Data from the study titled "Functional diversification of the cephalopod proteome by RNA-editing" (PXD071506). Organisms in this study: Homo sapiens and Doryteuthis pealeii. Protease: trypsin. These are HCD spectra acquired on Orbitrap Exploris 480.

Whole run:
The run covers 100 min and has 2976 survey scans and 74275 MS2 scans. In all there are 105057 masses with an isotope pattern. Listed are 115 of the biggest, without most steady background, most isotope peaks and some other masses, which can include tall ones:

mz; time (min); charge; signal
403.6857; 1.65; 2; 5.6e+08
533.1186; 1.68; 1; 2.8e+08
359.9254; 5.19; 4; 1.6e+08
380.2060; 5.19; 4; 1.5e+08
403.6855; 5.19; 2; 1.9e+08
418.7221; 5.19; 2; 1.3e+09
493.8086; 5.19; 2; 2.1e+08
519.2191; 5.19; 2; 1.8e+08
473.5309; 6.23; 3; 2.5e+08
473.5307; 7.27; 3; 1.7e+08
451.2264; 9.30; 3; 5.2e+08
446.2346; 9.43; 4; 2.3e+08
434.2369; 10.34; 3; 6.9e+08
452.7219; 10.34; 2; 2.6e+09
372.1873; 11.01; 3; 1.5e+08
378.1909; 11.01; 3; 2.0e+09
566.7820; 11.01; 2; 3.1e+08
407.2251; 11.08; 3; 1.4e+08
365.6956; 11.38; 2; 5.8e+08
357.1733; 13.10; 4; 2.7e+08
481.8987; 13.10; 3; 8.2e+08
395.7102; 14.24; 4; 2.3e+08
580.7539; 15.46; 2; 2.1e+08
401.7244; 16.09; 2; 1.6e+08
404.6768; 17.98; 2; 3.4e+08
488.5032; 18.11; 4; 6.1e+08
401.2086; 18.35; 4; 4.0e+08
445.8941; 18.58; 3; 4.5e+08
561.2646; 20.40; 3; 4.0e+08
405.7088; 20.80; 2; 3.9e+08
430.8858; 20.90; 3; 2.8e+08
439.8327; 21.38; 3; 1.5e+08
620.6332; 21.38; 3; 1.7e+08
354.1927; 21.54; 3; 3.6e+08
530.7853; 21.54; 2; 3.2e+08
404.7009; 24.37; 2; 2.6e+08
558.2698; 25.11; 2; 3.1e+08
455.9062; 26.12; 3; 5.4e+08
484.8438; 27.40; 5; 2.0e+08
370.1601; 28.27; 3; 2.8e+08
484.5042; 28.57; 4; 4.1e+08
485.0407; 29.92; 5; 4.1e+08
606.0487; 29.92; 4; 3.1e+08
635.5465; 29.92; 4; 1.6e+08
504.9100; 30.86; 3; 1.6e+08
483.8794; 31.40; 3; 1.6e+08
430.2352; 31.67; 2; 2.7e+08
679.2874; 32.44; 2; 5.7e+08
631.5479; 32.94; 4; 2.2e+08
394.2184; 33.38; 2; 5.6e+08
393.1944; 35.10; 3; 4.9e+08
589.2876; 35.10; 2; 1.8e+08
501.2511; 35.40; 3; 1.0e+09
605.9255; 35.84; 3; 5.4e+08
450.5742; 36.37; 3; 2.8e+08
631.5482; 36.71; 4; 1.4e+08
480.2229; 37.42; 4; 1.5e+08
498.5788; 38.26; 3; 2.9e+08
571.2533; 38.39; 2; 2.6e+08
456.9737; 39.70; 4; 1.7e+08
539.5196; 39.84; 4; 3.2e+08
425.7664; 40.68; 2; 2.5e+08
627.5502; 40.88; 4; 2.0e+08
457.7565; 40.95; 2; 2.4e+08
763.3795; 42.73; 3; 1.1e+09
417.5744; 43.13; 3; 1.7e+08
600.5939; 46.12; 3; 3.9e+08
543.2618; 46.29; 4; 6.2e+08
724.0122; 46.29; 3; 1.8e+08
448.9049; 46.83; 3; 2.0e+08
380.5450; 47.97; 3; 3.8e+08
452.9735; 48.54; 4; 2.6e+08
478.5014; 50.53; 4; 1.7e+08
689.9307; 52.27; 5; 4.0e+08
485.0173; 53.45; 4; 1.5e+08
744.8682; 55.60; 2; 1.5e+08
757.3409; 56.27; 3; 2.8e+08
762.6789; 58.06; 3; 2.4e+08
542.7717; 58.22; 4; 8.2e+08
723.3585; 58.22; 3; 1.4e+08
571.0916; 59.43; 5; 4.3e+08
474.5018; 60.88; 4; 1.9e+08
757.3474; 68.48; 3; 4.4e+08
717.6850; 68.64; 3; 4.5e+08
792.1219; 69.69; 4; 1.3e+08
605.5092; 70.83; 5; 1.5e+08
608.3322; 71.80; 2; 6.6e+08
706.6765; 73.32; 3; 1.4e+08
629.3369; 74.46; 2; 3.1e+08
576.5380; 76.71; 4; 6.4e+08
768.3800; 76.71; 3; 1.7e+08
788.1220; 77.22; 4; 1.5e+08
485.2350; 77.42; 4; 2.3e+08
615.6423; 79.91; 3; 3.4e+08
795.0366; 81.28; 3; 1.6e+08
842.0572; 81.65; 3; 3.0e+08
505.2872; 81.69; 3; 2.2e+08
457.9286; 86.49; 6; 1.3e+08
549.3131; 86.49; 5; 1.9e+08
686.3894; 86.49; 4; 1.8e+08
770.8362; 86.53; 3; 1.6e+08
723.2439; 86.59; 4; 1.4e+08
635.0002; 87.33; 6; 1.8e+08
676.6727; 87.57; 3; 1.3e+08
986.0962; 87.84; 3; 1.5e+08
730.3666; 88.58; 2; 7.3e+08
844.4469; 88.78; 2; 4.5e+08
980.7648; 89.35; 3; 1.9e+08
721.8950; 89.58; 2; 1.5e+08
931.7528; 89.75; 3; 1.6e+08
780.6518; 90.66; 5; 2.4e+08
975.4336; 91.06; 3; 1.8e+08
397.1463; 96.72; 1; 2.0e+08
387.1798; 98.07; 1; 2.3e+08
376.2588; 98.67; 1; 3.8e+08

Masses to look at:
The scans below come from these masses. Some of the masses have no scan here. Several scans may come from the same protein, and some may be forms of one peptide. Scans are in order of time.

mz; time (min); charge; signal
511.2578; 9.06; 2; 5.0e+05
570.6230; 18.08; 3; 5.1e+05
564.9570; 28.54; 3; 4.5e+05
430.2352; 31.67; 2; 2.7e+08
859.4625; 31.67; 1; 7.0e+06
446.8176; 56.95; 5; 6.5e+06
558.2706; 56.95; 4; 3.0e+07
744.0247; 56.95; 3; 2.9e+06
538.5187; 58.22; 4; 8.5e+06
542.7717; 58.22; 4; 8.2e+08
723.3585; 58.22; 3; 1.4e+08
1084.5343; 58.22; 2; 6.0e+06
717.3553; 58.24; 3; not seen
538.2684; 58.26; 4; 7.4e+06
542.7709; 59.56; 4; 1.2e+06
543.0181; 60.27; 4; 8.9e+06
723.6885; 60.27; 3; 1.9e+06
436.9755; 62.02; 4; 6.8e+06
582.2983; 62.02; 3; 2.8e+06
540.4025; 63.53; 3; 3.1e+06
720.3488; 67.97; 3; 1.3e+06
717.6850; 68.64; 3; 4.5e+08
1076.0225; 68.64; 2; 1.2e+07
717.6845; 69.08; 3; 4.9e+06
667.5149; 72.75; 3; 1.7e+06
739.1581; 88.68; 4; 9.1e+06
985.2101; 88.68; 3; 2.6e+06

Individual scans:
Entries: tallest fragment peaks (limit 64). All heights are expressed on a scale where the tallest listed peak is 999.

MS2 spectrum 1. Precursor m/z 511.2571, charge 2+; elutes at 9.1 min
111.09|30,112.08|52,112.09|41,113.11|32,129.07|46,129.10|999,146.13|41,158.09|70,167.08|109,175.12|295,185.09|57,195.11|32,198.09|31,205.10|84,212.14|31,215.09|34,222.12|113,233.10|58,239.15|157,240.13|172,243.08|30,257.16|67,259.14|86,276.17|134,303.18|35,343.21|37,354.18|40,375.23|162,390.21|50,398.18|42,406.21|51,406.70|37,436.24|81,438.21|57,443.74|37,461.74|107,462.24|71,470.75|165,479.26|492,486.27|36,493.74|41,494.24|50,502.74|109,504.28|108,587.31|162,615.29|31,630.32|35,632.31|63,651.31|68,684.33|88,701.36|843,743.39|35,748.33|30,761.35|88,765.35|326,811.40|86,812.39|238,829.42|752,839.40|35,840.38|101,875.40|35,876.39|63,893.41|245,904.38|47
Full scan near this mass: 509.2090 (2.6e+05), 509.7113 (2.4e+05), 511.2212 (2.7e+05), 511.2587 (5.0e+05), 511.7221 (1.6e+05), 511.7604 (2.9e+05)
Peptide: KQNM(ox)EVTR [99%]
Identified fragments: y1+ = 175.12 | y2+ = 276.17 | y3+ = 375.23 | y4+ = 504.28 | y5+ = 651.31 | y6+ = 765.35 | y7+ = 893.41 | b2+ = 257.16 | y1-NH3+ = 158.09 | y2-NH3+ = 259.14 | y4-H2O+ = 486.27 | y5-CH4SO+ = 587.31 | y6-CH4SO+ = 701.36 | y6-NH3+ = 748.33 | y7-CH4SO+ = 829.42 | y7-H2O+ = 875.40 | y7-NH3+ = 876.39 | y7-H2O++ = 438.21 | b2-H2O+ = 239.15 | b2-NH3+ = 240.13 | b3-NH3+ = 354.18 | a3+ = 343.21 | precursor-CH4SO++ = 479.26 | precursor-NH3++ = 502.74 | imm R-NH3 = 112.09

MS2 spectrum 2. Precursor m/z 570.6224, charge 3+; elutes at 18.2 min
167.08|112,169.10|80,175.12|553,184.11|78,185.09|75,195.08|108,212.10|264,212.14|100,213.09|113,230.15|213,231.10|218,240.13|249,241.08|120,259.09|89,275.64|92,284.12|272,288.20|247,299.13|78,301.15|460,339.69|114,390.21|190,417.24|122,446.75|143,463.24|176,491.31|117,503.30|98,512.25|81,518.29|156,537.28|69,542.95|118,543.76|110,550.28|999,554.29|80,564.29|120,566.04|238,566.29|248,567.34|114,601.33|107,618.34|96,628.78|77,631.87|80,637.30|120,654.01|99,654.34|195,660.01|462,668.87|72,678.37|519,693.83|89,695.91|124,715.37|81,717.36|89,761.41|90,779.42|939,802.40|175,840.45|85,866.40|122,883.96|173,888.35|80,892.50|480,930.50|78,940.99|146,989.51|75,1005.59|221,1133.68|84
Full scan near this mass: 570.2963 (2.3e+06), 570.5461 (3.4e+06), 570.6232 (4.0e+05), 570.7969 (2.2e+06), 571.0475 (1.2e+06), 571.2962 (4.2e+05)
Peptide: EENTKLKSNM(ox)TEIR with an M+1 precursor [99%]
Identified fragments: y1+ = 175.12 | y2+ = 288.20 | y3+ = 417.24 | y4+ = 518.29 | y7+ = 866.40 | y9++ = 554.29 | y10++ = 618.34 | y11++ = 668.87 | b2+ = 259.09 | y5-CH4SO+ = 601.33 | y6-CH4SO+ = 715.37 | y7-CH4SO+ = 802.40 | y8-CH4SO+ = 930.50 | b2-H2O+ = 241.08 | a2+ = 231.10 | precursor-H2O+++ = 564.29

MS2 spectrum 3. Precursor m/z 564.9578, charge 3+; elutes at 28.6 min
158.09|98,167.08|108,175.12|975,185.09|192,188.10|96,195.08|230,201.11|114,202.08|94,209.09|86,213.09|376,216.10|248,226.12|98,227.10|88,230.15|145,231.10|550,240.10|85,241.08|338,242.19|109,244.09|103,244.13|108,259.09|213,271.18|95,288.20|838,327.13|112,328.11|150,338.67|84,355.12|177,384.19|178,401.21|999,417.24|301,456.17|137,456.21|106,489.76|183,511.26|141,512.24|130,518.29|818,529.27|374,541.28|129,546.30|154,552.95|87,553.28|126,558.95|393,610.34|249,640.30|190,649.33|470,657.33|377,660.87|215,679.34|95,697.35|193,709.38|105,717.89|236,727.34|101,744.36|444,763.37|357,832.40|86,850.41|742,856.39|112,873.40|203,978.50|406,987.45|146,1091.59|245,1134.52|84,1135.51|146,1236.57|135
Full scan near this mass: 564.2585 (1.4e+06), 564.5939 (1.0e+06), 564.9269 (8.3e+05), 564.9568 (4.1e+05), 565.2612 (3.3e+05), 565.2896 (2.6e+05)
Peptide: EENTKLKSNMTEIR [99%]
Identified fragments: y1+ = 175.12 | y2+ = 288.20 | y3+ = 417.24 | y4+ = 518.29 | y5+ = 649.33 | y6+ = 763.37 | y7+ = 850.41 | y8+ = 978.50 | y8++ = 489.76 | y9+ = 1091.59 | y9++ = 546.30 | y10++ = 610.34 | y11++ = 660.87 | y12++ = 717.89 | b2+ = 259.09 | y1-NH3+ = 158.09 | y2-NH3+ = 271.18 | y7-H2O+ = 832.40 | y12-NH3++ = 709.38 | b2-H2O+ = 241.08 | b3-H2O+ = 355.12 | b4-H2O+ = 456.17 | b6-H2O+ = 697.35 | a2+ = 231.10 | precursor-H2O+++ = 558.95 | internal NT-CO = 188.10 | internal SN = 202.08 | internal NT = 216.10 | internal TK = 230.15 | internal KL = 242.19 | internal EN = 244.09

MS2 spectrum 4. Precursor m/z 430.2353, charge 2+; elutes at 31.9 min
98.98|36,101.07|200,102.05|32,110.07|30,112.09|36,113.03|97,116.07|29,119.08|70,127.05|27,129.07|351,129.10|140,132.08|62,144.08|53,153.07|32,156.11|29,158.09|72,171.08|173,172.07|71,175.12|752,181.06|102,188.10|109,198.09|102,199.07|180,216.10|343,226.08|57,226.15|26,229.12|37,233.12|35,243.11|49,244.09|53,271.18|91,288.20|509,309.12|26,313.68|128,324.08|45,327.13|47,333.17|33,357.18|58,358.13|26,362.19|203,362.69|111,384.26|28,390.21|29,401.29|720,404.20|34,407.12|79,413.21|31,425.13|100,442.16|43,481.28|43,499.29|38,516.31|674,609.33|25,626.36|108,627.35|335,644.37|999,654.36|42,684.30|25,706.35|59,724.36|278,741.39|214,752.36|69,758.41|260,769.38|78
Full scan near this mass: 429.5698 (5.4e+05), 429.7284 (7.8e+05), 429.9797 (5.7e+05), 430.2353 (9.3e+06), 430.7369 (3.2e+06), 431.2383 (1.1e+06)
Peptide: TNQDLLR [99%]
Identified fragments: y1+ = 175.12 | y2+ = 288.20 | y3+ = 401.29 | y4+ = 516.31 | y5+ = 644.37 | y6+ = 758.41 | b2+ = 216.10 | y1-NH3+ = 158.09 | y2-NH3+ = 271.18 | y3-NH3+ = 384.26 | y4-NH3+ = 499.29 | y5-H2O+ = 626.36 | y5-NH3+ = 627.35 | y5-H2O++ = 313.68 | y6-NH3+ = 741.39 | b2-H2O+ = 198.09 | b2-NH3+ = 199.07 | b3-NH3+ = 327.13 | b4-NH3+ = 442.16 | a2+ = 188.10 | internal DL = 229.12 | internal NQ = 243.11 | internal QD = 244.09 | internal QDL = 357.18 | internal NQD = 358.13 | imm Q = 101.07 | imm R-NH3 = 112.09

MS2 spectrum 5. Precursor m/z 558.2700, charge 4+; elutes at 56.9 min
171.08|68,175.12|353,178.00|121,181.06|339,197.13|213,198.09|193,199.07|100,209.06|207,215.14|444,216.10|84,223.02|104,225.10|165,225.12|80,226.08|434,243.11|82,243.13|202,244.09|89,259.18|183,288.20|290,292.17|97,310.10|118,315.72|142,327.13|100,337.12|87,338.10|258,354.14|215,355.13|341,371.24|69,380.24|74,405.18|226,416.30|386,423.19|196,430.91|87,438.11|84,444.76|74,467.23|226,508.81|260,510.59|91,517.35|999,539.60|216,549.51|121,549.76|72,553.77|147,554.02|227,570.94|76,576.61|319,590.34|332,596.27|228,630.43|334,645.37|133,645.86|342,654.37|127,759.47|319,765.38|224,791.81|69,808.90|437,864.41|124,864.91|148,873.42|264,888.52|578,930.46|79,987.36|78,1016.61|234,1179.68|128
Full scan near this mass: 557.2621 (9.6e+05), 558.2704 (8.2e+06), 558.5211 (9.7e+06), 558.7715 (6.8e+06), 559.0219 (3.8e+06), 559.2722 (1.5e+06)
Peptide: QNELESC(cys)QYKEEITKLR [90%]
Identified fragments: y1+ = 175.12 | y2+ = 288.20 | y3+ = 416.30 | y4+ = 517.35 | y4++ = 259.18 | y5+ = 630.43 | y5++ = 315.72 | y6+ = 759.47 | y6++ = 380.24 | y7+ = 888.52 | y7++ = 444.76 | y8+ = 1016.61 | y8++ = 508.81 | y9+ = 1179.68 | y9++ = 590.34 | y10++ = 654.37 | y11++ = 765.38 | y11+++ = 510.59 | y12++ = 808.90 | y12+++ = 539.60 | y13++ = 873.42 | b2+ = 243.11 | y6-H2O++ = 371.24 | y10-H2O++ = 645.37 | y10-NH3++ = 645.86 | y13-H2O++ = 864.41 | y13-NH3++ = 864.91 | b2-H2O+ = 225.10 | b2-NH3+ = 226.08 | b3-H2O+ = 354.14 | b3-NH3+ = 355.13 | b4-H2O+ = 467.23 | b5-H2O+ = 596.27 | b12-H2O++ = 791.81 | precursor-H2O++++ = 553.77 | precursor-NH3++++ = 554.02 | internal IT-H2O = 197.13 | internal IT = 215.14 | internal NE-CO = 216.10 | internal EL-H2O = 225.12 | internal EL = 243.13 | internal NE = 244.09 | internal YK = 292.17 | internal SC(cys)Q = 438.11

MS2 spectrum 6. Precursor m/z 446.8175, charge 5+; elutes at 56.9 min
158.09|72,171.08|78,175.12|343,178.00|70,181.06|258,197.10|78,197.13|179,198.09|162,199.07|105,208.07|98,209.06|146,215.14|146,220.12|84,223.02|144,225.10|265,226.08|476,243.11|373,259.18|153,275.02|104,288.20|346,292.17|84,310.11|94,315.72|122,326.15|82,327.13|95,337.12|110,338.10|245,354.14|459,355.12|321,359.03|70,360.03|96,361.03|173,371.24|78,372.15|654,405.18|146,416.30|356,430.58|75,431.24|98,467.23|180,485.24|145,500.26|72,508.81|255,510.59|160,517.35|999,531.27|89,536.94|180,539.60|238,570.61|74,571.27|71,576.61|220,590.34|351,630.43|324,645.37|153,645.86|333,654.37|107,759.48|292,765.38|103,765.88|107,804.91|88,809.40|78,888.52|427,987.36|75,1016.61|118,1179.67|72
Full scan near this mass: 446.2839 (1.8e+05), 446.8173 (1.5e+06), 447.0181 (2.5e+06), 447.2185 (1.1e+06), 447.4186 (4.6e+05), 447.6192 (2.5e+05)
Same neutral mass as scan 5, in a different charge state and at about the same time. Shared peaks include that scan's y8+, y8++, y9+, y9++, y10++, y11++, y11+++ and y12+++.
Peptide: QNELESC(cys)QYKEEITKLR [90%]
Identified fragments: y1+ = 175.12 | y2+ = 288.20 | y3+ = 416.30 | y4+ = 517.35 | y4++ = 259.18 | y5+ = 630.43 | y5++ = 315.72 | y6+ = 759.48 | y7+ = 888.52 | y8+ = 1016.61 | y8++ = 508.81 | y9+ = 1179.67 | y9++ = 590.34 | y10++ = 654.37 | y11++ = 765.38 | y11+++ = 510.59 | y12+++ = 539.60 | b2+ = 243.11 | b3+ = 372.15 | b4+ = 485.24 | y1-NH3+ = 158.09 | y6-H2O++ = 371.24 | y10-H2O++ = 645.37 | y10-NH3++ = 645.86 | b2-H2O+ = 225.10 | b2-NH3+ = 226.08 | b3-H2O+ = 354.14 | b3-NH3+ = 355.12 | b4-H2O+ = 467.23 | internal IT-H2O = 197.13 | internal IT = 215.14 | internal YK = 292.17 | y11++ 13C = 765.88

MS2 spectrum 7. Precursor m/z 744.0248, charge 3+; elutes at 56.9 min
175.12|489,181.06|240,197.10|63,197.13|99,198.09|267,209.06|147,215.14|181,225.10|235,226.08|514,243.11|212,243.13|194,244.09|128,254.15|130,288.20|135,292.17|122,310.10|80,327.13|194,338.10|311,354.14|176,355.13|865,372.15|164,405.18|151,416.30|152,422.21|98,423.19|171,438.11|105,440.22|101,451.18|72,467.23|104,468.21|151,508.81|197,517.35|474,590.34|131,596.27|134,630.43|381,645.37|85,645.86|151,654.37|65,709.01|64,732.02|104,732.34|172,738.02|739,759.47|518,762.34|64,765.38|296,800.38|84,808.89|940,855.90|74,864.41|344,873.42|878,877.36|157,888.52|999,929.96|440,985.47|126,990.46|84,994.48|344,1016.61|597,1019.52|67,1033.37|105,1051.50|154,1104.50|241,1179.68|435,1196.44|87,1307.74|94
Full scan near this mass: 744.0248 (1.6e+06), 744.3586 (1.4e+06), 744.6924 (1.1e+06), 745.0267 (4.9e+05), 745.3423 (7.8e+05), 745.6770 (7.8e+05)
The same neutral mass as scan 6, in a different charge state and at about the same time. Recurring here: that scan's y6+, y7+, y8+, y8++, y9+, y9++, y10++ and y11++.
Peptide: QNELESC(cys)QYKEEITKLR [90%]
Identified fragments: y1+ = 175.12 | y2+ = 288.20 | y3+ = 416.30 | y4+ = 517.35 | y5+ = 630.43 | y6+ = 759.47 | y7+ = 888.52 | y8+ = 1016.61 | y8++ = 508.81 | y9+ = 1179.68 | y9++ = 590.34 | y10+ = 1307.74 | y10++ = 654.37 | y11++ = 765.38 | y12++ = 808.89 | y13++ = 873.42 | y14++ = 929.96 | y15++ = 994.48 | y16++ = 1051.50 | b2+ = 243.11 | b3+ = 372.15 | y10-H2O++ = 645.37 | y10-NH3++ = 645.86 | y12-NH3++ = 800.38 | y13-H2O++ = 864.41 | y15-H2O++ = 985.47 | b2-H2O+ = 225.10 | b2-NH3+ = 226.08 | b3-H2O+ = 354.14 | b3-NH3+ = 355.13 | b4-H2O+ = 467.23 | b4-NH3+ = 468.21 | b5-H2O+ = 596.27 | b8-H2O+ = 1033.37 | b9-H2O+ = 1196.44 | precursor-H2O+++ = 738.02 | internal IT-H2O = 197.13 | internal IT = 215.14 | internal EL = 243.13 | internal NE = 244.09 | internal YK = 292.17 | internal SC(cys)Q = 438.11

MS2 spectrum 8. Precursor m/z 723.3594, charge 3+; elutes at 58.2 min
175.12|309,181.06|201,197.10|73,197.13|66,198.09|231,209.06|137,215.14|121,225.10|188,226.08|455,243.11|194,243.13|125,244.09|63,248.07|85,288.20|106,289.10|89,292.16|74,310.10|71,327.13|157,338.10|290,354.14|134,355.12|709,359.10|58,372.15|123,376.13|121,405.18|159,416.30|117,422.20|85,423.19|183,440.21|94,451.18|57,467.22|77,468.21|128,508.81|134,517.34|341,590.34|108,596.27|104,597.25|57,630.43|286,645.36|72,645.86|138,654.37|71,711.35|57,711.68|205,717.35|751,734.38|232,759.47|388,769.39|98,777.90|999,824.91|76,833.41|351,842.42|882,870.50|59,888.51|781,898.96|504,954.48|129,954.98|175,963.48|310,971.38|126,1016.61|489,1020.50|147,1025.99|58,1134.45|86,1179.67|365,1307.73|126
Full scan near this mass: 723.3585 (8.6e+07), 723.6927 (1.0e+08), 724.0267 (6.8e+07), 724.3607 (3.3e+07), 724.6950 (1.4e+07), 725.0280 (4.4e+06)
Against scan 5, this peptide measures about 61.99 Da lighter. The peaks in common include scan 5's y5+, y6+, y7+, y8+, y8++, y9+, y9++ and y10++. Shifted by that mass, divided by the ion's charge: that scan's y11++ to 734.38, y12++ to 777.90, y13++ to 842.42.
Peptide: QNELESC(cam)QYKEEITKLR [99%]
Identified fragments: y1+ = 175.12 | y2+ = 288.20 | y3+ = 416.30 | y4+ = 517.34 | y5+ = 630.43 | y6+ = 759.47 | y7+ = 888.51 | y8+ = 1016.61 | y8++ = 508.81 | y9+ = 1179.67 | y9++ = 590.34 | y10+ = 1307.73 | y10++ = 654.37 | y11++ = 734.38 | y12++ = 777.90 | y13++ = 842.42 | y14++ = 898.96 | y15++ = 963.48 | y16++ = 1020.50 | b2+ = 243.11 | b3+ = 372.15 | y7-H2O+ = 870.50 | y10-H2O++ = 645.36 | y10-NH3++ = 645.86 | y12-NH3++ = 769.39 | y13-H2O++ = 833.41 | y15-H2O++ = 954.48 | y15-NH3++ = 954.98 | b2-H2O+ = 225.10 | b2-NH3+ = 226.08 | b3-H2O+ = 354.14 | b3-NH3+ = 355.12 | b4-H2O+ = 467.22 | b4-NH3+ = 468.21 | b5-H2O+ = 596.27 | b5-NH3+ = 597.25 | b8-H2O+ = 971.38 | b9-H2O+ = 1134.45 | precursor-H2O+++ = 717.35 | internal IT-H2O = 197.13 | internal IT = 215.14 | internal EL = 243.13 | internal NE = 244.09 | internal SC(cam) = 248.07 | internal C(cam)Q = 289.10 | internal YK = 292.16 | internal SC(cam)Q = 376.13

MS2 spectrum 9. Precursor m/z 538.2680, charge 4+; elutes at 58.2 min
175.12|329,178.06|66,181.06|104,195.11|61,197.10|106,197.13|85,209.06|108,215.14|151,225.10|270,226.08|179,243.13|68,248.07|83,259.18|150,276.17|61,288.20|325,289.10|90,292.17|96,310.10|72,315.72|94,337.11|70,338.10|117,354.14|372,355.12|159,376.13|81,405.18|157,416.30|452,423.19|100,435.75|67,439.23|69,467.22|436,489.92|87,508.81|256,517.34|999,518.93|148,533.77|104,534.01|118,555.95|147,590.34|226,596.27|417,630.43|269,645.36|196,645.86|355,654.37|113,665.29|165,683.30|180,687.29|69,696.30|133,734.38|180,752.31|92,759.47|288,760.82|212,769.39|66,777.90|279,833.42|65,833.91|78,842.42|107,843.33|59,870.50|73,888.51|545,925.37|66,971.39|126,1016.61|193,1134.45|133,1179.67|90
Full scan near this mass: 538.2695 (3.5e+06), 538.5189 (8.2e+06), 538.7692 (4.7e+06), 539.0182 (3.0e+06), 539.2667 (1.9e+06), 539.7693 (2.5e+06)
Peptide: QNE(-h2o)LESC(cam)QYKEEITKLR [45%] / QNELE(-h2o)SC(cam)QYKEEITKLR [35%] / QNELES(-h2o)C(cam)QYKEEITKLR [5%]
The peaks do not settle the modification site.
Identified fragments, assuming the first: y1+ = 175.12 | y2+ = 288.20 | y3+ = 416.30 | y4+ = 517.34 | y4++ = 259.18 | y5+ = 630.43 | y5++ = 315.72 | y6+ = 759.47 | y7+ = 888.51 | y8+ = 1016.61 | y8++ = 508.81 | y9+ = 1179.67 | y9++ = 590.34 | y10++ = 654.37 | y11++ = 734.38 | y11+++ = 489.92 | y12++ = 777.90 | y12+++ = 518.93 | y13++ = 842.42 | b3+ = 354.14 | b4+ = 467.22 | b5+ = 596.27 | b6+ = 683.30 | b7+ = 843.33 | b8+ = 971.39 | b9+ = 1134.45 | b11++ = 696.30 | b12++ = 760.82 | y7-H2O+ = 870.50 | y7-H2O++ = 435.75 | y10-H2O++ = 645.36 | y10-NH3++ = 645.86 | y13-H2O++ = 833.42 | y13-NH3++ = 833.91 | b2-H2O+ = 225.10 | b2-NH3+ = 226.08 | b3-NH3+ = 337.11 | b6-H2O+ = 665.29 | b11-H2O++ = 687.29 | b12-NH3++ = 752.31 | a4+ = 439.23 | precursor-H2O++++ = 533.77 | precursor-NH3++++ = 534.01 | internal IT-H2O = 197.13 | internal IT = 215.14 | internal LE = 243.13 | internal SC(cam) = 248.07 | internal C(cam)Q = 289.10 | internal YK = 292.17 | internal SC(cam)Q = 376.13

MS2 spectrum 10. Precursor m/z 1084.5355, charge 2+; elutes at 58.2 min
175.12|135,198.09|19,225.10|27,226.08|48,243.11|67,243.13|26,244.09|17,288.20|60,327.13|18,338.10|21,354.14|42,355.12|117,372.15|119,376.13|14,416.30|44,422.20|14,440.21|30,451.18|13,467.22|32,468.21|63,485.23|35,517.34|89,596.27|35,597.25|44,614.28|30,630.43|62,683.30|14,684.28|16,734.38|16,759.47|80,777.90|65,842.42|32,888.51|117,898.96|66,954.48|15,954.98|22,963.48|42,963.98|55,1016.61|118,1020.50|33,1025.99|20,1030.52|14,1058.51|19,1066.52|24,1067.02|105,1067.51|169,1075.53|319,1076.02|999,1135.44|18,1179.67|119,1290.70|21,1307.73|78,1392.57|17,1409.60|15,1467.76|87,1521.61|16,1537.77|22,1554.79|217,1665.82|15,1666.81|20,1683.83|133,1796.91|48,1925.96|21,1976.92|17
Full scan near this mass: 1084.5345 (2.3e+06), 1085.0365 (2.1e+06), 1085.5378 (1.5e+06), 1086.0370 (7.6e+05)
The same neutral mass as scan 8, in a different charge state and at about the same time. Shared peaks include scan 8's y9+, y10+, y11++, y12++, y13++, y14++, y15++ and y16++.
Peptide: QNELESC(cam)QYKEEITKLR [99%]
Identified fragments: y1+ = 175.12 | y2+ = 288.20 | y3+ = 416.30 | y4+ = 517.34 | y5+ = 630.43 | y6+ = 759.47 | y7+ = 888.51 | y8+ = 1016.61 | y9+ = 1179.67 | y10+ = 1307.73 | y11+ = 1467.76 | y11++ = 734.38 | y12+ = 1554.79 | y12++ = 777.90 | y13+ = 1683.83 | y13++ = 842.42 | y14+ = 1796.91 | y14++ = 898.96 | y15+ = 1925.96 | y15++ = 963.48 | y16++ = 1020.50 | b2+ = 243.11 | b3+ = 372.15 | b4+ = 485.23 | b5+ = 614.28 | b11+ = 1409.60 | y10-NH3+ = 1290.70 | y12-NH3+ = 1537.77 | y13-H2O+ = 1665.82 | y13-NH3+ = 1666.81 | y15-H2O++ = 954.48 | y15-NH3++ = 954.98 | b2-H2O+ = 225.10 | b2-NH3+ = 226.08 | b3-H2O+ = 354.14 | b3-NH3+ = 355.12 | b4-H2O+ = 467.22 | b4-NH3+ = 468.21 | b5-H2O+ = 596.27 | b5-NH3+ = 597.25 | b6-H2O+ = 683.30 | b6-NH3+ = 684.28 | b9-NH3+ = 1135.44 | b11-NH3+ = 1392.57 | b12-NH3+ = 1521.61 | b16-NH3+ = 1976.92 | precursor-H2O++ = 1075.53 | precursor-NH3++ = 1076.02 | internal EL = 243.13 | internal NE = 244.09 | internal SC(cam)Q = 376.13 | y15++ 13C = 963.98

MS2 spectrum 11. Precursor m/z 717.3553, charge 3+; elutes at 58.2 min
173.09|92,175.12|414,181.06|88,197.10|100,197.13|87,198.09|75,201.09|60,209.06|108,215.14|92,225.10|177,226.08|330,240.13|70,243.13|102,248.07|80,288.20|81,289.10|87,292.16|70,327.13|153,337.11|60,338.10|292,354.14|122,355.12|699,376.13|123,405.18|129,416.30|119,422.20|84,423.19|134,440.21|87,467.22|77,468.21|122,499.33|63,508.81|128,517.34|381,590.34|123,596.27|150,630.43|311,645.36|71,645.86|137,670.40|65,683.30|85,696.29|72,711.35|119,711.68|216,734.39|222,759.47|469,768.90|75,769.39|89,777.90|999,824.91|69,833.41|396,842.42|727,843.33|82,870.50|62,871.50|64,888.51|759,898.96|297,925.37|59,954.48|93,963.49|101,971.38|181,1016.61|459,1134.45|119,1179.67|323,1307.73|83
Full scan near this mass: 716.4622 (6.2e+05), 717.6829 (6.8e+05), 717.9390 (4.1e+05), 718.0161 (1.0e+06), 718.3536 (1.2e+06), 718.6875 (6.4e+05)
Compared with scan 8, this peptide measures about 18.01 Da lighter. Shared peaks include that scan's y8++, y9+, y9++, y10+, y11++, y12++, y13++ and y14++. Moved by the same mass, divided by the ion's charge: that scan's b3+ to 354.14, y15++ to 954.48.
Peptide: QNE(-h2o)LESC(cam)QYKEEITKLR [70%] / QNELE(-h2o)SC(cam)QYKEEITKLR [15%]
The peaks do not settle the modification site.
Identified fragments, assuming the first: y1+ = 175.12 | y2+ = 288.20 | y3+ = 416.30 | y4+ = 517.34 | y5+ = 630.43 | y6+ = 759.47 | y7+ = 888.51 | y8+ = 1016.61 | y8++ = 508.81 | y9+ = 1179.67 | y9++ = 590.34 | y10+ = 1307.73 | y11++ = 734.39 | y12++ = 777.90 | y13++ = 842.42 | y14++ = 898.96 | y15++ = 954.48 | b3+ = 354.14 | b4+ = 467.22 | b5+ = 596.27 | b6+ = 683.30 | b7+ = 843.33 | b8+ = 971.38 | b9+ = 1134.45 | b11++ = 696.29 | y4-H2O+ = 499.33 | y7-H2O+ = 870.50 | y10-H2O++ = 645.36 | y10-NH3++ = 645.86 | y12-H2O++ = 768.90 | y12-NH3++ = 769.39 | y13-H2O++ = 833.41 | b2-H2O+ = 225.10 | b2-NH3+ = 226.08 | b3-NH3+ = 337.11 | precursor-H2O+++ = 711.35 | precursor-NH3+++ = 711.68 | internal IT-H2O = 197.13 | internal IT = 215.14 | internal LE = 243.13 | internal SC(cam) = 248.07 | internal C(cam)Q = 289.10 | internal YK = 292.16 | internal SC(cam)Q = 376.13 | internal NE(-h2o)LE = 468.21

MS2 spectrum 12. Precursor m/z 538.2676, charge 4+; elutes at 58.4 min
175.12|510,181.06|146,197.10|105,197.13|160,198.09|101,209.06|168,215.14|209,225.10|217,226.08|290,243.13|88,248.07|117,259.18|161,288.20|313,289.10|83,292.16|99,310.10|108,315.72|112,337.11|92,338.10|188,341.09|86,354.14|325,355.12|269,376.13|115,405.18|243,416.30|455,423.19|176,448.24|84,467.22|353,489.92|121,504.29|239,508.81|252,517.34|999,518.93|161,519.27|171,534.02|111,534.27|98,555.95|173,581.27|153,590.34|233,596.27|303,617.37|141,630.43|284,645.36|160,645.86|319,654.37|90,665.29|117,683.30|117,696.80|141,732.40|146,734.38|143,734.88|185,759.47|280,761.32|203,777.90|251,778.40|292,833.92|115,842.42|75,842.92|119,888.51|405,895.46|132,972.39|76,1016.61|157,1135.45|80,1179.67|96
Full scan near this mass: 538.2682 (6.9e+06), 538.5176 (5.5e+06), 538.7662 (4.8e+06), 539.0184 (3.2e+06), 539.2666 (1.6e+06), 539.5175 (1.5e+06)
Compared with scan 8, the neutral mass is about 18.02 Da lighter. Shared peaks include scan 8's y8+, y8++, y9+, y9++, y10++, y11++, y12++ and y13++. Shifted by that mass: that scan's b3+ to 354.14.
Peptide: QNE(-h2o)LESC(cam)QYKEEITKLR [80%] / QNELE(-h2o)SC(cam)QYKEEITKLR [5%]
The peaks do not settle the modification site.
Identified fragments, assuming the first: y1+ = 175.12 | y2+ = 288.20 | y3+ = 416.30 | y4+ = 517.34 | y4++ = 259.18 | y5+ = 630.43 | y5++ = 315.72 | y6+ = 759.47 | y7+ = 888.51 | y8+ = 1016.61 | y8++ = 508.81 | y9+ = 1179.67 | y9++ = 590.34 | y10++ = 654.37 | y11++ = 734.38 | y11+++ = 489.92 | y12++ = 777.90 | y12+++ = 518.93 | y13++ = 842.42 | b3+ = 354.14 | b4+ = 467.22 | b5+ = 596.27 | b6+ = 683.30 | y10-H2O++ = 645.36 | y10-NH3++ = 645.86 | b2-H2O+ = 225.10 | b2-NH3+ = 226.08 | b3-NH3+ = 337.11 | b6-H2O+ = 665.29 | precursor-NH3++++ = 534.02 | internal IT-H2O = 197.13 | internal IT = 215.14 | internal LE = 243.13 | internal SC(cam) = 248.07 | internal C(cam)Q = 289.10 | internal YK = 292.16 | internal SC(cam)Q = 376.13 | y12+++ 13C = 519.27 | precursor-NH3++++ 13C = 534.27 | y11++ 13C = 734.88 | y12++ 13C = 778.40 | y13++ 13C = 842.92

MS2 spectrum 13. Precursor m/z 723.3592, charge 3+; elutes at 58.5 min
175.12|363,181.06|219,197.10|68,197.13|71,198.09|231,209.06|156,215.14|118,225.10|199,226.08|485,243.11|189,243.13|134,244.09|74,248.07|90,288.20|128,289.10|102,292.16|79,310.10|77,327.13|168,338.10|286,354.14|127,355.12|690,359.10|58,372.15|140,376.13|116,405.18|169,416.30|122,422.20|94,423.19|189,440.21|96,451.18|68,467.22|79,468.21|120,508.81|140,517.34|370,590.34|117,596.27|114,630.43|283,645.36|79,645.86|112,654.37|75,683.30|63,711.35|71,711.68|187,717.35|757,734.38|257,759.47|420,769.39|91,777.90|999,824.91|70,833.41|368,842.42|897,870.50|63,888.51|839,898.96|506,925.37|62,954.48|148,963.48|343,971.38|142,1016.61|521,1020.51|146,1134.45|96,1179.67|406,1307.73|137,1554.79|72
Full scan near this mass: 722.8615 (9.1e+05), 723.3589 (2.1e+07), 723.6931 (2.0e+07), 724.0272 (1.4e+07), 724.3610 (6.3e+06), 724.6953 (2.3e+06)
Same precursor as scan 8 and at about the same time. Recurring here: scan 8's y10+, y10++, y11++, y12++, y13++, y14++, y15++ and y16++.
Peptide: QNELESC(cam)QYKEEITKLR [99%]
Identified fragments: y1+ = 175.12 | y2+ = 288.20 | y3+ = 416.30 | y4+ = 517.34 | y5+ = 630.43 | y6+ = 759.47 | y7+ = 888.51 | y8+ = 1016.61 | y8++ = 508.81 | y9+ = 1179.67 | y9++ = 590.34 | y10+ = 1307.73 | y10++ = 654.37 | y11++ = 734.38 | y12+ = 1554.79 | y12++ = 777.90 | y13++ = 842.42 | y14++ = 898.96 | y15++ = 963.48 | y16++ = 1020.51 | b2+ = 243.11 | b3+ = 372.15 | y7-H2O+ = 870.50 | y10-H2O++ = 645.36 | y10-NH3++ = 645.86 | y12-NH3++ = 769.39 | y13-H2O++ = 833.41 | y15-H2O++ = 954.48 | b2-H2O+ = 225.10 | b2-NH3+ = 226.08 | b3-H2O+ = 354.14 | b3-NH3+ = 355.12 | b4-H2O+ = 467.22 | b4-NH3+ = 468.21 | b5-H2O+ = 596.27 | b6-H2O+ = 683.30 | b8-H2O+ = 971.38 | b9-H2O+ = 1134.45 | precursor-H2O+++ = 717.35 | internal IT-H2O = 197.13 | internal IT = 215.14 | internal EL = 243.13 | internal NE = 244.09 | internal SC(cam) = 248.07 | internal C(cam)Q = 289.10 | internal YK = 292.16 | internal SC(cam)Q = 376.13

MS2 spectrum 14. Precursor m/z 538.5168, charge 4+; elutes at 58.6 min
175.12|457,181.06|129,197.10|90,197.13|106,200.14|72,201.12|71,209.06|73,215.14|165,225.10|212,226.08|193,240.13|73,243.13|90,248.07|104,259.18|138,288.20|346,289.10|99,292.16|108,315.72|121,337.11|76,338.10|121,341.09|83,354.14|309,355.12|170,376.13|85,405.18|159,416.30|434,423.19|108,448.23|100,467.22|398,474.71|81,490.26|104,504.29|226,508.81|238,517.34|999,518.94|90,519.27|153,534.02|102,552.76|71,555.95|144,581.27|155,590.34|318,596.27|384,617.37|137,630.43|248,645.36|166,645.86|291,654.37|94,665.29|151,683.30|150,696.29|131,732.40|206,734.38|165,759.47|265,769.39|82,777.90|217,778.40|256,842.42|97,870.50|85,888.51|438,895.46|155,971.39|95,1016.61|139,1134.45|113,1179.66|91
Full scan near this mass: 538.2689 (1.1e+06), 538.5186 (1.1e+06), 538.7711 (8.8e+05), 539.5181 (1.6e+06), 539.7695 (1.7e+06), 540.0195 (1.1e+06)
Compared with scan 13, the neutral mass is about 17.02 Da lighter. Recurring here: scan 13's y8+, y8++, y9+, y9++, y10++, y11++, y12++ and y13++.
Peptide: (pyro)-QNELESC(cam)QYKEEITKLR [99%]
Identified fragments: y1+ = 175.12 | y2+ = 288.20 | y3+ = 416.30 | y4+ = 517.34 | y4++ = 259.18 | y5+ = 630.43 | y5++ = 315.72 | y6+ = 759.47 | y7+ = 888.51 | y8+ = 1016.61 | y8++ = 508.81 | y9+ = 1179.66 | y9++ = 590.34 | y10++ = 654.37 | y11++ = 734.38 | y12++ = 777.90 | y12+++ = 518.94 | y13++ = 842.42 | b2+ = 226.08 | b3+ = 355.12 | y3-NH3++ = 200.14 | y7-H2O+ = 870.50 | y10-H2O++ = 645.36 | y10-NH3++ = 645.86 | y12-NH3++ = 769.39 | b2-NH3+ = 209.06 | b3-H2O+ = 337.11 | b3-NH3+ = 338.10 | precursor-H2O++++ = 534.02 | internal IT-H2O = 197.13 | internal IT = 215.14 | internal EL = 243.13 | internal SC(cam) = 248.07 | internal C(cam)Q = 289.10 | internal YK = 292.16 | internal SC(cam)Q = 376.13 | y12+++ 13C = 519.27 | y12++ 13C = 778.40

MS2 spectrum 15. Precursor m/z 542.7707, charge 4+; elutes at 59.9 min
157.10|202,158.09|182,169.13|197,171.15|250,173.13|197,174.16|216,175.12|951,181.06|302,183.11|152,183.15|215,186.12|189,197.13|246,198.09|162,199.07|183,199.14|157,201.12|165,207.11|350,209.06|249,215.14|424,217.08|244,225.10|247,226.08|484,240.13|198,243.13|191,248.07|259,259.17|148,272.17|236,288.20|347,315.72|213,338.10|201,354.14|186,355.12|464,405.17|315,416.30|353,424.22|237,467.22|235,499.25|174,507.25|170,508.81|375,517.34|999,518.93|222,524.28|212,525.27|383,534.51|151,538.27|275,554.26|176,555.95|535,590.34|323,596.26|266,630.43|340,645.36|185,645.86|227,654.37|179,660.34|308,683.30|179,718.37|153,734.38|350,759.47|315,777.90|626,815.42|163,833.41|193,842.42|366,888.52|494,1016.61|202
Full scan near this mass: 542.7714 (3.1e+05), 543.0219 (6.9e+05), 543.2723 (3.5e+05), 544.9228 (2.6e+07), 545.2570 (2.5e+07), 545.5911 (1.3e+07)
The same neutral mass as scan 13, at another charge. Recurring here: that scan's y7+, y8+, y8++, y9++, y10++, y11++, y12++ and y13++.
Peptide: QNELESC(cam)QYKEEITKLR [99%]
Identified fragments: y1+ = 175.12 | y2+ = 288.20 | y3+ = 416.30 | y4+ = 517.34 | y4++ = 259.17 | y5+ = 630.43 | y5++ = 315.72 | y6+ = 759.47 | y7+ = 888.52 | y8+ = 1016.61 | y8++ = 508.81 | y9++ = 590.34 | y10++ = 654.37 | y11++ = 734.38 | y12++ = 777.90 | y12+++ = 518.93 | y13++ = 842.42 | y1-NH3+ = 158.09 | y10-H2O++ = 645.36 | y10-NH3++ = 645.86 | y13-H2O++ = 833.41 | b2-H2O+ = 225.10 | b2-NH3+ = 226.08 | b3-H2O+ = 354.14 | b3-NH3+ = 355.12 | b4-H2O+ = 467.22 | b5-H2O+ = 596.26 | b6-H2O+ = 683.30 | precursor-H2O++++ = 538.27 | internal IT-H2O = 197.13 | internal ES-H2O = 199.07 | internal IT = 215.14 | internal ES = 217.08 | internal EL = 243.13 | internal SC(cam) = 248.07

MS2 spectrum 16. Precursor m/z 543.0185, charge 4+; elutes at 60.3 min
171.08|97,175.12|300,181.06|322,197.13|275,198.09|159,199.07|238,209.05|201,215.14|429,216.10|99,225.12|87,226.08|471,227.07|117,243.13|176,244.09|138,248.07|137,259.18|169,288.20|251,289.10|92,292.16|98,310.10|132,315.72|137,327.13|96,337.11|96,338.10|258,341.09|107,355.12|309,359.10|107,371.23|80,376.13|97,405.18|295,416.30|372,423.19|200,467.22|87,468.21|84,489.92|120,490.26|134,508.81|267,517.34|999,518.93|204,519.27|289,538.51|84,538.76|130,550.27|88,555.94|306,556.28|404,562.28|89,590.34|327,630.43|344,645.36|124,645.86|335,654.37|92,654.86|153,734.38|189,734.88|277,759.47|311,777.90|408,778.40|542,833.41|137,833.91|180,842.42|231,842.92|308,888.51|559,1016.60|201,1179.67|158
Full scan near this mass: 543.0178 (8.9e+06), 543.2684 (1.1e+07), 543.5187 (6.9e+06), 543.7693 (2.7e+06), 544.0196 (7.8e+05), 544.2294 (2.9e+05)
Compared with scan 10, this peptide measures about 0.99 Da heavier. Recurring here: scan 10's y5+, y6+, y7+, y8+, y9+, y11++, y12++ and y13++. Moved by the same mass: scan 10's b2+ to 244.09.
Peptide: QN(deam)ELESC(cam)QYKEEITKLR [55%] / Q(deam)NELESC(cam)QYKEEITKLR [40%]
The peaks do not settle the modification site.
Identified fragments, assuming the first: y1+ = 175.12 | y2+ = 288.20 | y3+ = 416.30 | y4+ = 517.34 | y4++ = 259.18 | y5+ = 630.43 | y5++ = 315.72 | y6+ = 759.47 | y7+ = 888.51 | y8+ = 1016.60 | y8++ = 508.81 | y9+ = 1179.67 | y9++ = 590.34 | y10++ = 654.37 | y11++ = 734.38 | y11+++ = 489.92 | y12++ = 777.90 | y12+++ = 518.93 | y13++ = 842.42 | b2+ = 244.09 | y6-H2O++ = 371.23 | y10-H2O++ = 645.36 | y10-NH3++ = 645.86 | y13-H2O++ = 833.41 | y13-NH3++ = 833.91 | b2-H2O+ = 226.08 | b2-NH3+ = 227.07 | b3-H2O+ = 355.12 | b4-H2O+ = 468.21 | a2+ = 216.10 | precursor-H2O++++ = 538.51 | precursor-NH3++++ = 538.76 | internal IT-H2O = 197.13 | internal IT = 215.14 | internal EL-H2O = 225.12 | internal EL = 243.13 | internal SC(cam) = 248.07 | internal C(cam)Q = 289.10 | internal YK = 292.16 | internal SC(cam)Q = 376.13 | y11+++ 13C = 490.26 | y12+++ 13C = 519.27 | y11++ 13C = 734.88 | y12++ 13C = 778.40 | y13++ 13C = 842.92

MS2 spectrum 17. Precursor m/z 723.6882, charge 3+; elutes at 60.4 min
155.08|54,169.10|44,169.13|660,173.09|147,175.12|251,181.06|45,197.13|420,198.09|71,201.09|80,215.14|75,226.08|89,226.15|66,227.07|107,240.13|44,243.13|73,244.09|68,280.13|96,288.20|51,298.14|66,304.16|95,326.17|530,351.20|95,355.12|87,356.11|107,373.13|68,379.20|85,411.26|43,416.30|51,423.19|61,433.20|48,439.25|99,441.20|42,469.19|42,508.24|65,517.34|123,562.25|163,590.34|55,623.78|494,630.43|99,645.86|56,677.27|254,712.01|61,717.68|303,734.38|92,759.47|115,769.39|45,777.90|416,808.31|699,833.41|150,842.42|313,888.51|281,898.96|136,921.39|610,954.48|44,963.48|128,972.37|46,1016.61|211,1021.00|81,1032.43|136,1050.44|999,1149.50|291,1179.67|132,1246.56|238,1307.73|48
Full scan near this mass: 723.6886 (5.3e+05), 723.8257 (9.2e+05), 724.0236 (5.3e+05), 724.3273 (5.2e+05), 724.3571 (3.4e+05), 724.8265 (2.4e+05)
Relative to scan 10, this peptide measures about 0.99 Da heavier. Recurring here: that scan's y8+, y9+, y10+, y11++, y12++, y13++, y14++ and y15++. Shifted by that mass, divided by the ion's charge: that scan's b2+ to 244.09, b3+ to 373.13, y16++ to 1021.00.
Peptide: QN(deam)ELESC(cam)QYKEEITKLR [98%]
Identified fragments: y1+ = 175.12 | y2+ = 288.20 | y3+ = 416.30 | y4+ = 517.34 | y5+ = 630.43 | y6+ = 759.47 | y7+ = 888.51 | y8+ = 1016.61 | y9+ = 1179.67 | y9++ = 590.34 | y10+ = 1307.73 | y11++ = 734.38 | y12++ = 777.90 | y13++ = 842.42 | y14++ = 898.96 | y15++ = 963.48 | y16++ = 1021.00 | b2+ = 244.09 | b3+ = 373.13 | y10-NH3++ = 645.86 | y13-H2O++ = 833.41 | y15-H2O++ = 954.48 | b2-H2O+ = 226.08 | b2-NH3+ = 227.07 | b3-H2O+ = 355.12 | b3-NH3+ = 356.11 | b4-NH3+ = 469.19 | b8-H2O+ = 972.37 | precursor-H2O+++ = 717.68

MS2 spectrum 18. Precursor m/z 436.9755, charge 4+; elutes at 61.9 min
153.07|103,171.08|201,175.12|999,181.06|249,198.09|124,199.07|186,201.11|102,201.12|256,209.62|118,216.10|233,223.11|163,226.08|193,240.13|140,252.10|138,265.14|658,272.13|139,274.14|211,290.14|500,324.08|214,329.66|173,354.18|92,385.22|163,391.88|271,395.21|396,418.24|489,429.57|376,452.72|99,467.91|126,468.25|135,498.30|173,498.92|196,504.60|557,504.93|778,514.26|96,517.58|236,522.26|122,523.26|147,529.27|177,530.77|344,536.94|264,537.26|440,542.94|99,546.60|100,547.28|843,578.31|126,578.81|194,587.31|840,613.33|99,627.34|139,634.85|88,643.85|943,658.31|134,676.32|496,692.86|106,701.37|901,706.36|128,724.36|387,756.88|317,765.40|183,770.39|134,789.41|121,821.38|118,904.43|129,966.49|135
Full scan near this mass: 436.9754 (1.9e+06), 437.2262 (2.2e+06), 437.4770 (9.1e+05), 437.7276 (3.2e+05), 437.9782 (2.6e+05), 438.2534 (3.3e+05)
Peptide: TNQDLLRDLEEKDR [99%]
Identified fragments: y1+ = 175.12 | y2+ = 290.14 | y3+ = 418.24 | y3++ = 209.62 | y4+ = 547.28 | y4++ = 274.14 | y5+ = 676.32 | y6+ = 789.41 | y6++ = 395.21 | y7+ = 904.43 | y7++ = 452.72 | y8++ = 530.77 | y8+++ = 354.18 | y9++ = 587.31 | y9+++ = 391.88 | y10++ = 643.85 | y10+++ = 429.57 | y11++ = 701.37 | y11+++ = 467.91 | y12++ = 765.40 | b2+ = 216.10 | y2-H2O+ = 272.13 | y3-NH3++ = 201.11 | y4-H2O+ = 529.27 | y4-H2O++ = 265.14 | y5-H2O+ = 658.31 | y5-H2O++ = 329.66 | y8-NH3++ = 522.26 | y9-H2O++ = 578.31 | y9-NH3++ = 578.81 | y10-H2O++ = 634.85 | y11-NH3++ = 692.86 | y12-NH3++ = 756.88 | b2-H2O+ = 198.09 | b2-NH3+ = 199.07 | internal LRD = 385.22 | internal DLLR = 498.30 | internal RDLE = 514.26 | y11+++ 13C = 468.25

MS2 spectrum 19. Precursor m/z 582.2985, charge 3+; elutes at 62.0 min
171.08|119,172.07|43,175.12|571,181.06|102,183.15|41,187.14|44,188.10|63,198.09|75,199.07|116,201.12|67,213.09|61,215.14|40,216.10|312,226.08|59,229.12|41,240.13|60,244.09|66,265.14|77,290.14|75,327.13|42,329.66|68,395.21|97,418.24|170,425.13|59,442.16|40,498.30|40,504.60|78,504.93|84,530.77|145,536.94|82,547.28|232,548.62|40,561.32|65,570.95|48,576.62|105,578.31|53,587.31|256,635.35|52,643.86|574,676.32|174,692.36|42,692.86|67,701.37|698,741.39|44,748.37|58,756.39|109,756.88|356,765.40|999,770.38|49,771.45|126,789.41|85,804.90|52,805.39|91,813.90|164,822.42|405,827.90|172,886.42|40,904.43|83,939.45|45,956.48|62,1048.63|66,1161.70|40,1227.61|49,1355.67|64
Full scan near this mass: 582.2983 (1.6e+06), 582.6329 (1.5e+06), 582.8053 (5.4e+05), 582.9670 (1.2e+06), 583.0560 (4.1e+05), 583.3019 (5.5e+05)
Same neutral mass as scan 18, at another charge and at about the same time. Recurring here: that scan's y6+, y6++, y7+, y8++, y9++, y10++, y11++ and y12++.
Peptide: TNQDLLRDLEEKDR [99%]
Identified fragments: y1+ = 175.12 | y2+ = 290.14 | y3+ = 418.24 | y4+ = 547.28 | y5+ = 676.32 | y6+ = 789.41 | y6++ = 395.21 | y7+ = 904.43 | y8++ = 530.77 | y9++ = 587.31 | y10++ = 643.86 | y11++ = 701.37 | y12++ = 765.40 | y13++ = 822.42 | y13+++ = 548.62 | b2+ = 216.10 | b8+ = 956.48 | y4-H2O++ = 265.14 | y5-H2O++ = 329.66 | y7-H2O+ = 886.42 | y9-H2O++ = 578.31 | y10-NH3++ = 635.35 | y11-H2O++ = 692.36 | y11-NH3++ = 692.86 | y12-H2O++ = 756.39 | y12-NH3++ = 756.88 | y13-NH3++ = 813.90 | b2-H2O+ = 198.09 | b2-NH3+ = 199.07 | b3-NH3+ = 327.13 | b4-NH3+ = 442.16 | b8-NH3+ = 939.45 | a2+ = 188.10 | precursor-NH3+++ = 576.62 | internal DL-CO = 201.12 | internal DL = 229.12 | internal QD = 244.09 | internal DLLR = 498.30

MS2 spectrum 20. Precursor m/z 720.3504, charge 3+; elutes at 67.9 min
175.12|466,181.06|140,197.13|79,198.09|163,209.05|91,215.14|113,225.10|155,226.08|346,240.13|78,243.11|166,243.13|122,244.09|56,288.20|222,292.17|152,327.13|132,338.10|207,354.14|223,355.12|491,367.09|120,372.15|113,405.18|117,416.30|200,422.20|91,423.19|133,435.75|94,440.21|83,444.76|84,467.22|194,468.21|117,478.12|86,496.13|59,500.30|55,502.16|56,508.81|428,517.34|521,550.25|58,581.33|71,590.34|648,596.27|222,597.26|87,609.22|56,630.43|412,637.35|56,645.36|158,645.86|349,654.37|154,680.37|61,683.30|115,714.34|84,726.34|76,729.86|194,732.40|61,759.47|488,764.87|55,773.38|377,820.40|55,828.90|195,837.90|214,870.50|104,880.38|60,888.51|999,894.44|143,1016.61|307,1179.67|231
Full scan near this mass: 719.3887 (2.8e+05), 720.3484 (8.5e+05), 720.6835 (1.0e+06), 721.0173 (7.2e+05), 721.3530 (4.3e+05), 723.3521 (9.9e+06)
Against scan 15, this peptide measures about 9.02 Da lighter. Shared peaks include scan 15's y4+, y5+, y6+, y7+, y8+, y8++, y9++ and y10++. Moved by the same mass, divided by the ion's charge: scan 15's y11++ to 729.86, y12++ to 773.38, y13++ to 837.90.
Peptide: QNELESC(triox)QYKEEITKLR [90%]
Identified fragments: y1+ = 175.12 | y2+ = 288.20 | y3+ = 416.30 | y4+ = 517.34 | y5+ = 630.43 | y6+ = 759.47 | y7+ = 888.51 | y7++ = 444.76 | y8+ = 1016.61 | y8++ = 508.81 | y9+ = 1179.67 | y9++ = 590.34 | y10++ = 654.37 | y11++ = 729.86 | y12++ = 773.38 | y13++ = 837.90 | y14++ = 894.44 | b2+ = 243.11 | b3+ = 372.15 | y7-H2O+ = 870.50 | y7-H2O++ = 435.75 | y8-NH3++ = 500.30 | y9-H2O++ = 581.33 | y10-H2O++ = 645.36 | y10-NH3++ = 645.86 | y12-NH3++ = 764.87 | y13-H2O++ = 828.90 | b2-H2O+ = 225.10 | b2-NH3+ = 226.08 | b3-H2O+ = 354.14 | b3-NH3+ = 355.12 | b4-H2O+ = 467.22 | b4-NH3+ = 468.21 | b5-H2O+ = 596.27 | b6-H2O+ = 683.30 | precursor-H2O+++ = 714.34 | internal IT-H2O = 197.13 | internal IT = 215.14 | internal EL = 243.13 | internal NE = 244.09 | internal YK = 292.17 | internal SC(triox)Q = 367.09 | internal ESC(triox)Q = 496.13 | internal YKEE = 550.25

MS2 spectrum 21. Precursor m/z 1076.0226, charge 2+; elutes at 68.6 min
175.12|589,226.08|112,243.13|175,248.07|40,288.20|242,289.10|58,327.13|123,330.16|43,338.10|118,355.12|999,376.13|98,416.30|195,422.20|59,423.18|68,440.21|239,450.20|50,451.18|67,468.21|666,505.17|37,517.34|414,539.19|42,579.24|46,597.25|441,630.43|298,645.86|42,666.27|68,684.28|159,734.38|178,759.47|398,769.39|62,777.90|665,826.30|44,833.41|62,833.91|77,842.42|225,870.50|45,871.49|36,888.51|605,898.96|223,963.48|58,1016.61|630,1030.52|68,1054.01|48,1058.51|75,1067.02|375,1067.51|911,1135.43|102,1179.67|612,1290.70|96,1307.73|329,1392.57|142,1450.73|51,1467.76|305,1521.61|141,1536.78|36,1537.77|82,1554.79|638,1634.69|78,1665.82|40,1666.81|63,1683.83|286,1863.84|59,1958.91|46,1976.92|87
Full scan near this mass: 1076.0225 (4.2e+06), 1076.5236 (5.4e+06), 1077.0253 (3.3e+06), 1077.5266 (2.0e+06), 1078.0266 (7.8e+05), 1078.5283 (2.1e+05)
The same neutral mass as scan 14, in a different charge state, but 10 min later. The peaks in common include scan 14's y5+, y6+, y7+, y8+, y9+, y11++, y12++ and y13++.
Peptide: (pyro)-QNELESC(cam)QYKEEITKLR [99%]
Identified fragments: y1+ = 175.12 | y2+ = 288.20 | y3+ = 416.30 | y4+ = 517.34 | y5+ = 630.43 | y6+ = 759.47 | y7+ = 888.51 | y8+ = 1016.61 | y9+ = 1179.67 | y10+ = 1307.73 | y11+ = 1467.76 | y11++ = 734.38 | y12+ = 1554.79 | y12++ = 777.90 | y13+ = 1683.83 | y13++ = 842.42 | y14++ = 898.96 | y15++ = 963.48 | b2+ = 226.08 | b3+ = 355.12 | b4+ = 468.21 | b5+ = 597.25 | b6+ = 684.28 | b9+ = 1135.43 | b11+ = 1392.57 | b12+ = 1521.61 | b13+ = 1634.69 | b15+ = 1863.84 | b16+ = 1976.92 | y7-H2O+ = 870.50 | y10-NH3+ = 1290.70 | y10-NH3++ = 645.86 | y11-NH3+ = 1450.73 | y12-H2O+ = 1536.78 | y12-NH3+ = 1537.77 | y12-NH3++ = 769.39 | y13-H2O+ = 1665.82 | y13-NH3+ = 1666.81 | y13-H2O++ = 833.41 | y13-NH3++ = 833.91 | b3-NH3+ = 338.10 | b4-H2O+ = 450.20 | b4-NH3+ = 451.18 | b5-H2O+ = 579.24 | b6-H2O+ = 666.27 | b7-H2O+ = 826.30 | b16-H2O+ = 1958.91 | a3+ = 327.13 | a4+ = 440.21 | precursor-H2O++ = 1067.02 | precursor-NH3++ = 1067.51 | internal EL = 243.13 | internal SC(cam) = 248.07 | internal C(cam)Q = 289.10 | internal LES = 330.16 | internal SC(cam)Q = 376.13 | internal ESC(cam)Q = 505.17 | internal SC(cam)QY = 539.19

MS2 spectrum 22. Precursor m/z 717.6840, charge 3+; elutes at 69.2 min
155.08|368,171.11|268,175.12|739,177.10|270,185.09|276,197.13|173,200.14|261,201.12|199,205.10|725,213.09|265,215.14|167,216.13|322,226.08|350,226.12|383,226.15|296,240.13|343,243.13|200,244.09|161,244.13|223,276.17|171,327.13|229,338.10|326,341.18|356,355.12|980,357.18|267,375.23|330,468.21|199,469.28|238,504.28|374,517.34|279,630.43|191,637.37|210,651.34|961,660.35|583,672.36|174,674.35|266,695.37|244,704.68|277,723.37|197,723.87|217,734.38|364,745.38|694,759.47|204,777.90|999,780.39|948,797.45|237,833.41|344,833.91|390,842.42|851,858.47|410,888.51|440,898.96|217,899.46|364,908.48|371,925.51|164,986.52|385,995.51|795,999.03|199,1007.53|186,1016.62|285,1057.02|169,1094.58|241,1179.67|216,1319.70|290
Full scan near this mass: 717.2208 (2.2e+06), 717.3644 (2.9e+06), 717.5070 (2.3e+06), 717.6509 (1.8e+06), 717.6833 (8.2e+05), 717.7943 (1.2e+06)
The same neutral mass as scan 21, at another charge. Shared peaks include scan 21's y6+, y7+, y8+, y9+, y11++, y12++, y13++ and y14++.
Peptide: (pyro)-QNELESC(cam)QYKEEITKLR [99%]
Identified fragments: y1+ = 175.12 | y4+ = 517.34 | y5+ = 630.43 | y6+ = 759.47 | y7+ = 888.51 | y8+ = 1016.62 | y9+ = 1179.67 | y11++ = 734.38 | y12++ = 777.90 | y13++ = 842.42 | y14++ = 898.96 | b2+ = 226.08 | b3+ = 355.12 | b4+ = 468.21 | y3-NH3++ = 200.14 | y13-H2O++ = 833.41 | y13-NH3++ = 833.91 | b3-NH3+ = 338.10 | a3+ = 327.13 | internal NEL = 357.18 | y14++ 13C = 899.46

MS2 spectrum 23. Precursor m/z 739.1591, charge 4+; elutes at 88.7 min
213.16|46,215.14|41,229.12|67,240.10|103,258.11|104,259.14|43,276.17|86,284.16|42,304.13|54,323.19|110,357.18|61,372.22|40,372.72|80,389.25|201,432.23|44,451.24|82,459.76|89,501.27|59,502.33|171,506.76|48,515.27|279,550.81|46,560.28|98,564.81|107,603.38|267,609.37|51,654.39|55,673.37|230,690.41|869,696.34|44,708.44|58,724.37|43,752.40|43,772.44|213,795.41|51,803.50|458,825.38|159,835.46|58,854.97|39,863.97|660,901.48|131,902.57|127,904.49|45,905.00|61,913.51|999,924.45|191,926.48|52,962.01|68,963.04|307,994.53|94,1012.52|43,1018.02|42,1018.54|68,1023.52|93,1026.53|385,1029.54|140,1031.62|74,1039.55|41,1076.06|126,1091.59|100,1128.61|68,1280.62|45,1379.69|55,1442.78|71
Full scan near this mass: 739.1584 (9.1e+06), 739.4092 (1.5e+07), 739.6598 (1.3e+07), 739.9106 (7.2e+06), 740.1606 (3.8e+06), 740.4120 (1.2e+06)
Peptide: VGM(ox)KQIVEQVVGARPNEAEVLSTILTR [99%]
Identified fragments: y2+ = 276.17 | y3+ = 389.25 | y4+ = 502.33 | y5+ = 603.38 | y6+ = 690.41 | y7+ = 803.50 | y8+ = 902.57 | y9+ = 1031.62 | y13+ = 1442.78 | y15++ = 835.46 | y16++ = 863.97 | y17++ = 913.51 | y18++ = 963.04 | y20++ = 1091.59 | b3+ = 304.13 | b4+ = 432.23 | b5+ = 560.28 | b6+ = 673.37 | b7+ = 772.44 | b8+ = 901.48 | b8++ = 451.24 | b9+ = 1029.54 | b9++ = 515.27 | b10+ = 1128.61 | b10++ = 564.81 | b18++ = 962.01 | b19++ = 1026.53 | b20++ = 1076.06 | y2-NH3+ = 259.14 | y3-NH3+ = 372.22 | y16-H2O++ = 854.97 | y17-NH3++ = 905.00 | b6-CH4SO+ = 609.37 | b7-CH4SO+ = 708.44 | b9-NH3++ = 506.76 | b19-NH3++ = 1018.02 | internal IV = 213.16 | internal TI = 215.14 | internal VE = 229.12 | internal EQ-H2O = 240.10 | internal EQ = 258.11 | internal VEQ = 357.18

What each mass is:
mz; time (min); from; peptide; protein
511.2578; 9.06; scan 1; KQNM(ox)EVTR; 70 kDa neurofilament protein (Q01241)
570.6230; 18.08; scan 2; EENTKLKSNM(ox)TEIR with an M+1 precursor; 70 kDa neurofilament protein (Q01241)
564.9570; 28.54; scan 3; EENTKLKSNMTEIR; 70 kDa neurofilament protein (Q01241)
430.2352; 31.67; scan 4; TNQDLLR; 70 kDa neurofilament protein (Q01241) (or a close relative)
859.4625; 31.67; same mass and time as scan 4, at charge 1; TNQDLLR; 70 kDa neurofilament protein (Q01241) (or a close relative)
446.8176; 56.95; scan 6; QNELESC(cys)QYKEEITKLR; 70 kDa neurofilament protein (Q01241)
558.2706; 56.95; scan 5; QNELESC(cys)QYKEEITKLR; 70 kDa neurofilament protein (Q01241)
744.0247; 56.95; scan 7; QNELESC(cys)QYKEEITKLR; 70 kDa neurofilament protein (Q01241)
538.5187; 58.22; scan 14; (pyro)-QNELESC(cam)QYKEEITKLR; 70 kDa neurofilament protein (Q01241)
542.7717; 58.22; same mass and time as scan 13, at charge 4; QNELESC(cam)QYKEEITKLR; 70 kDa neurofilament protein (Q01241)
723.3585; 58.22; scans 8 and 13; QNELESC(cam)QYKEEITKLR; 70 kDa neurofilament protein (Q01241)
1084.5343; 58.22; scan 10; QNELESC(cam)QYKEEITKLR; 70 kDa neurofilament protein (Q01241)
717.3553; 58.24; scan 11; QNE(-h2o)LESC(cam)QYKEEITKLR (site uncertain); 70 kDa neurofilament protein (Q01241)
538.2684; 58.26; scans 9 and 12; QNE(-h2o)LESC(cam)QYKEEITKLR (site uncertain); 70 kDa neurofilament protein (Q01241)
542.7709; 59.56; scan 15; QNELESC(cam)QYKEEITKLR; 70 kDa neurofilament protein (Q01241)
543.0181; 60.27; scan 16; QN(deam)ELESC(cam)QYKEEITKLR (site uncertain); 70 kDa neurofilament protein (Q01241)
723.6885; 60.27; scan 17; QN(deam)ELESC(cam)QYKEEITKLR; 70 kDa neurofilament protein (Q01241)
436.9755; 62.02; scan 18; TNQDLLRDLEEKDR; 70 kDa neurofilament protein (Q01241)
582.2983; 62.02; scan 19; TNQDLLRDLEEKDR; 70 kDa neurofilament protein (Q01241)
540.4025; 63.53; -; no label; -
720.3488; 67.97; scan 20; QNELESC(triox)QYKEEITKLR; 70 kDa neurofilament protein (Q01241)
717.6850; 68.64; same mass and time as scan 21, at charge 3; (pyro)-QNELESC(cam)QYKEEITKLR; 70 kDa neurofilament protein (Q01241)
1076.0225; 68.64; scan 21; (pyro)-QNELESC(cam)QYKEEITKLR; 70 kDa neurofilament protein (Q01241)
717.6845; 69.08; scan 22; (pyro)-QNELESC(cam)QYKEEITKLR; 70 kDa neurofilament protein (Q01241)
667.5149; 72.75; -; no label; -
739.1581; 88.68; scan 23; VGM(ox)KQIVEQVVGARPNEAEVLSTILTR; 70 kDa neurofilament protein (Q01241)
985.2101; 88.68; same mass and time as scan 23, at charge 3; VGM(ox)KQIVEQVVGARPNEAEVLSTILTR; 70 kDa neurofilament protein (Q01241)

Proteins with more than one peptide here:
- Scans 1, 2, 3, 4, 5, 6, 7, 8, 9, 10, 11, 12, 13, 14, 15, 16, 17, 18, 19, 20, 21, 22 and 23: 6 peptides of 70 kDa neurofilament protein (Q01241, Doryteuthis pealeii). These scans cover residues 342-349, 352-365, 381-411 and 449-475 of its 615 residues. 1 of the peptides could also come from a close relative.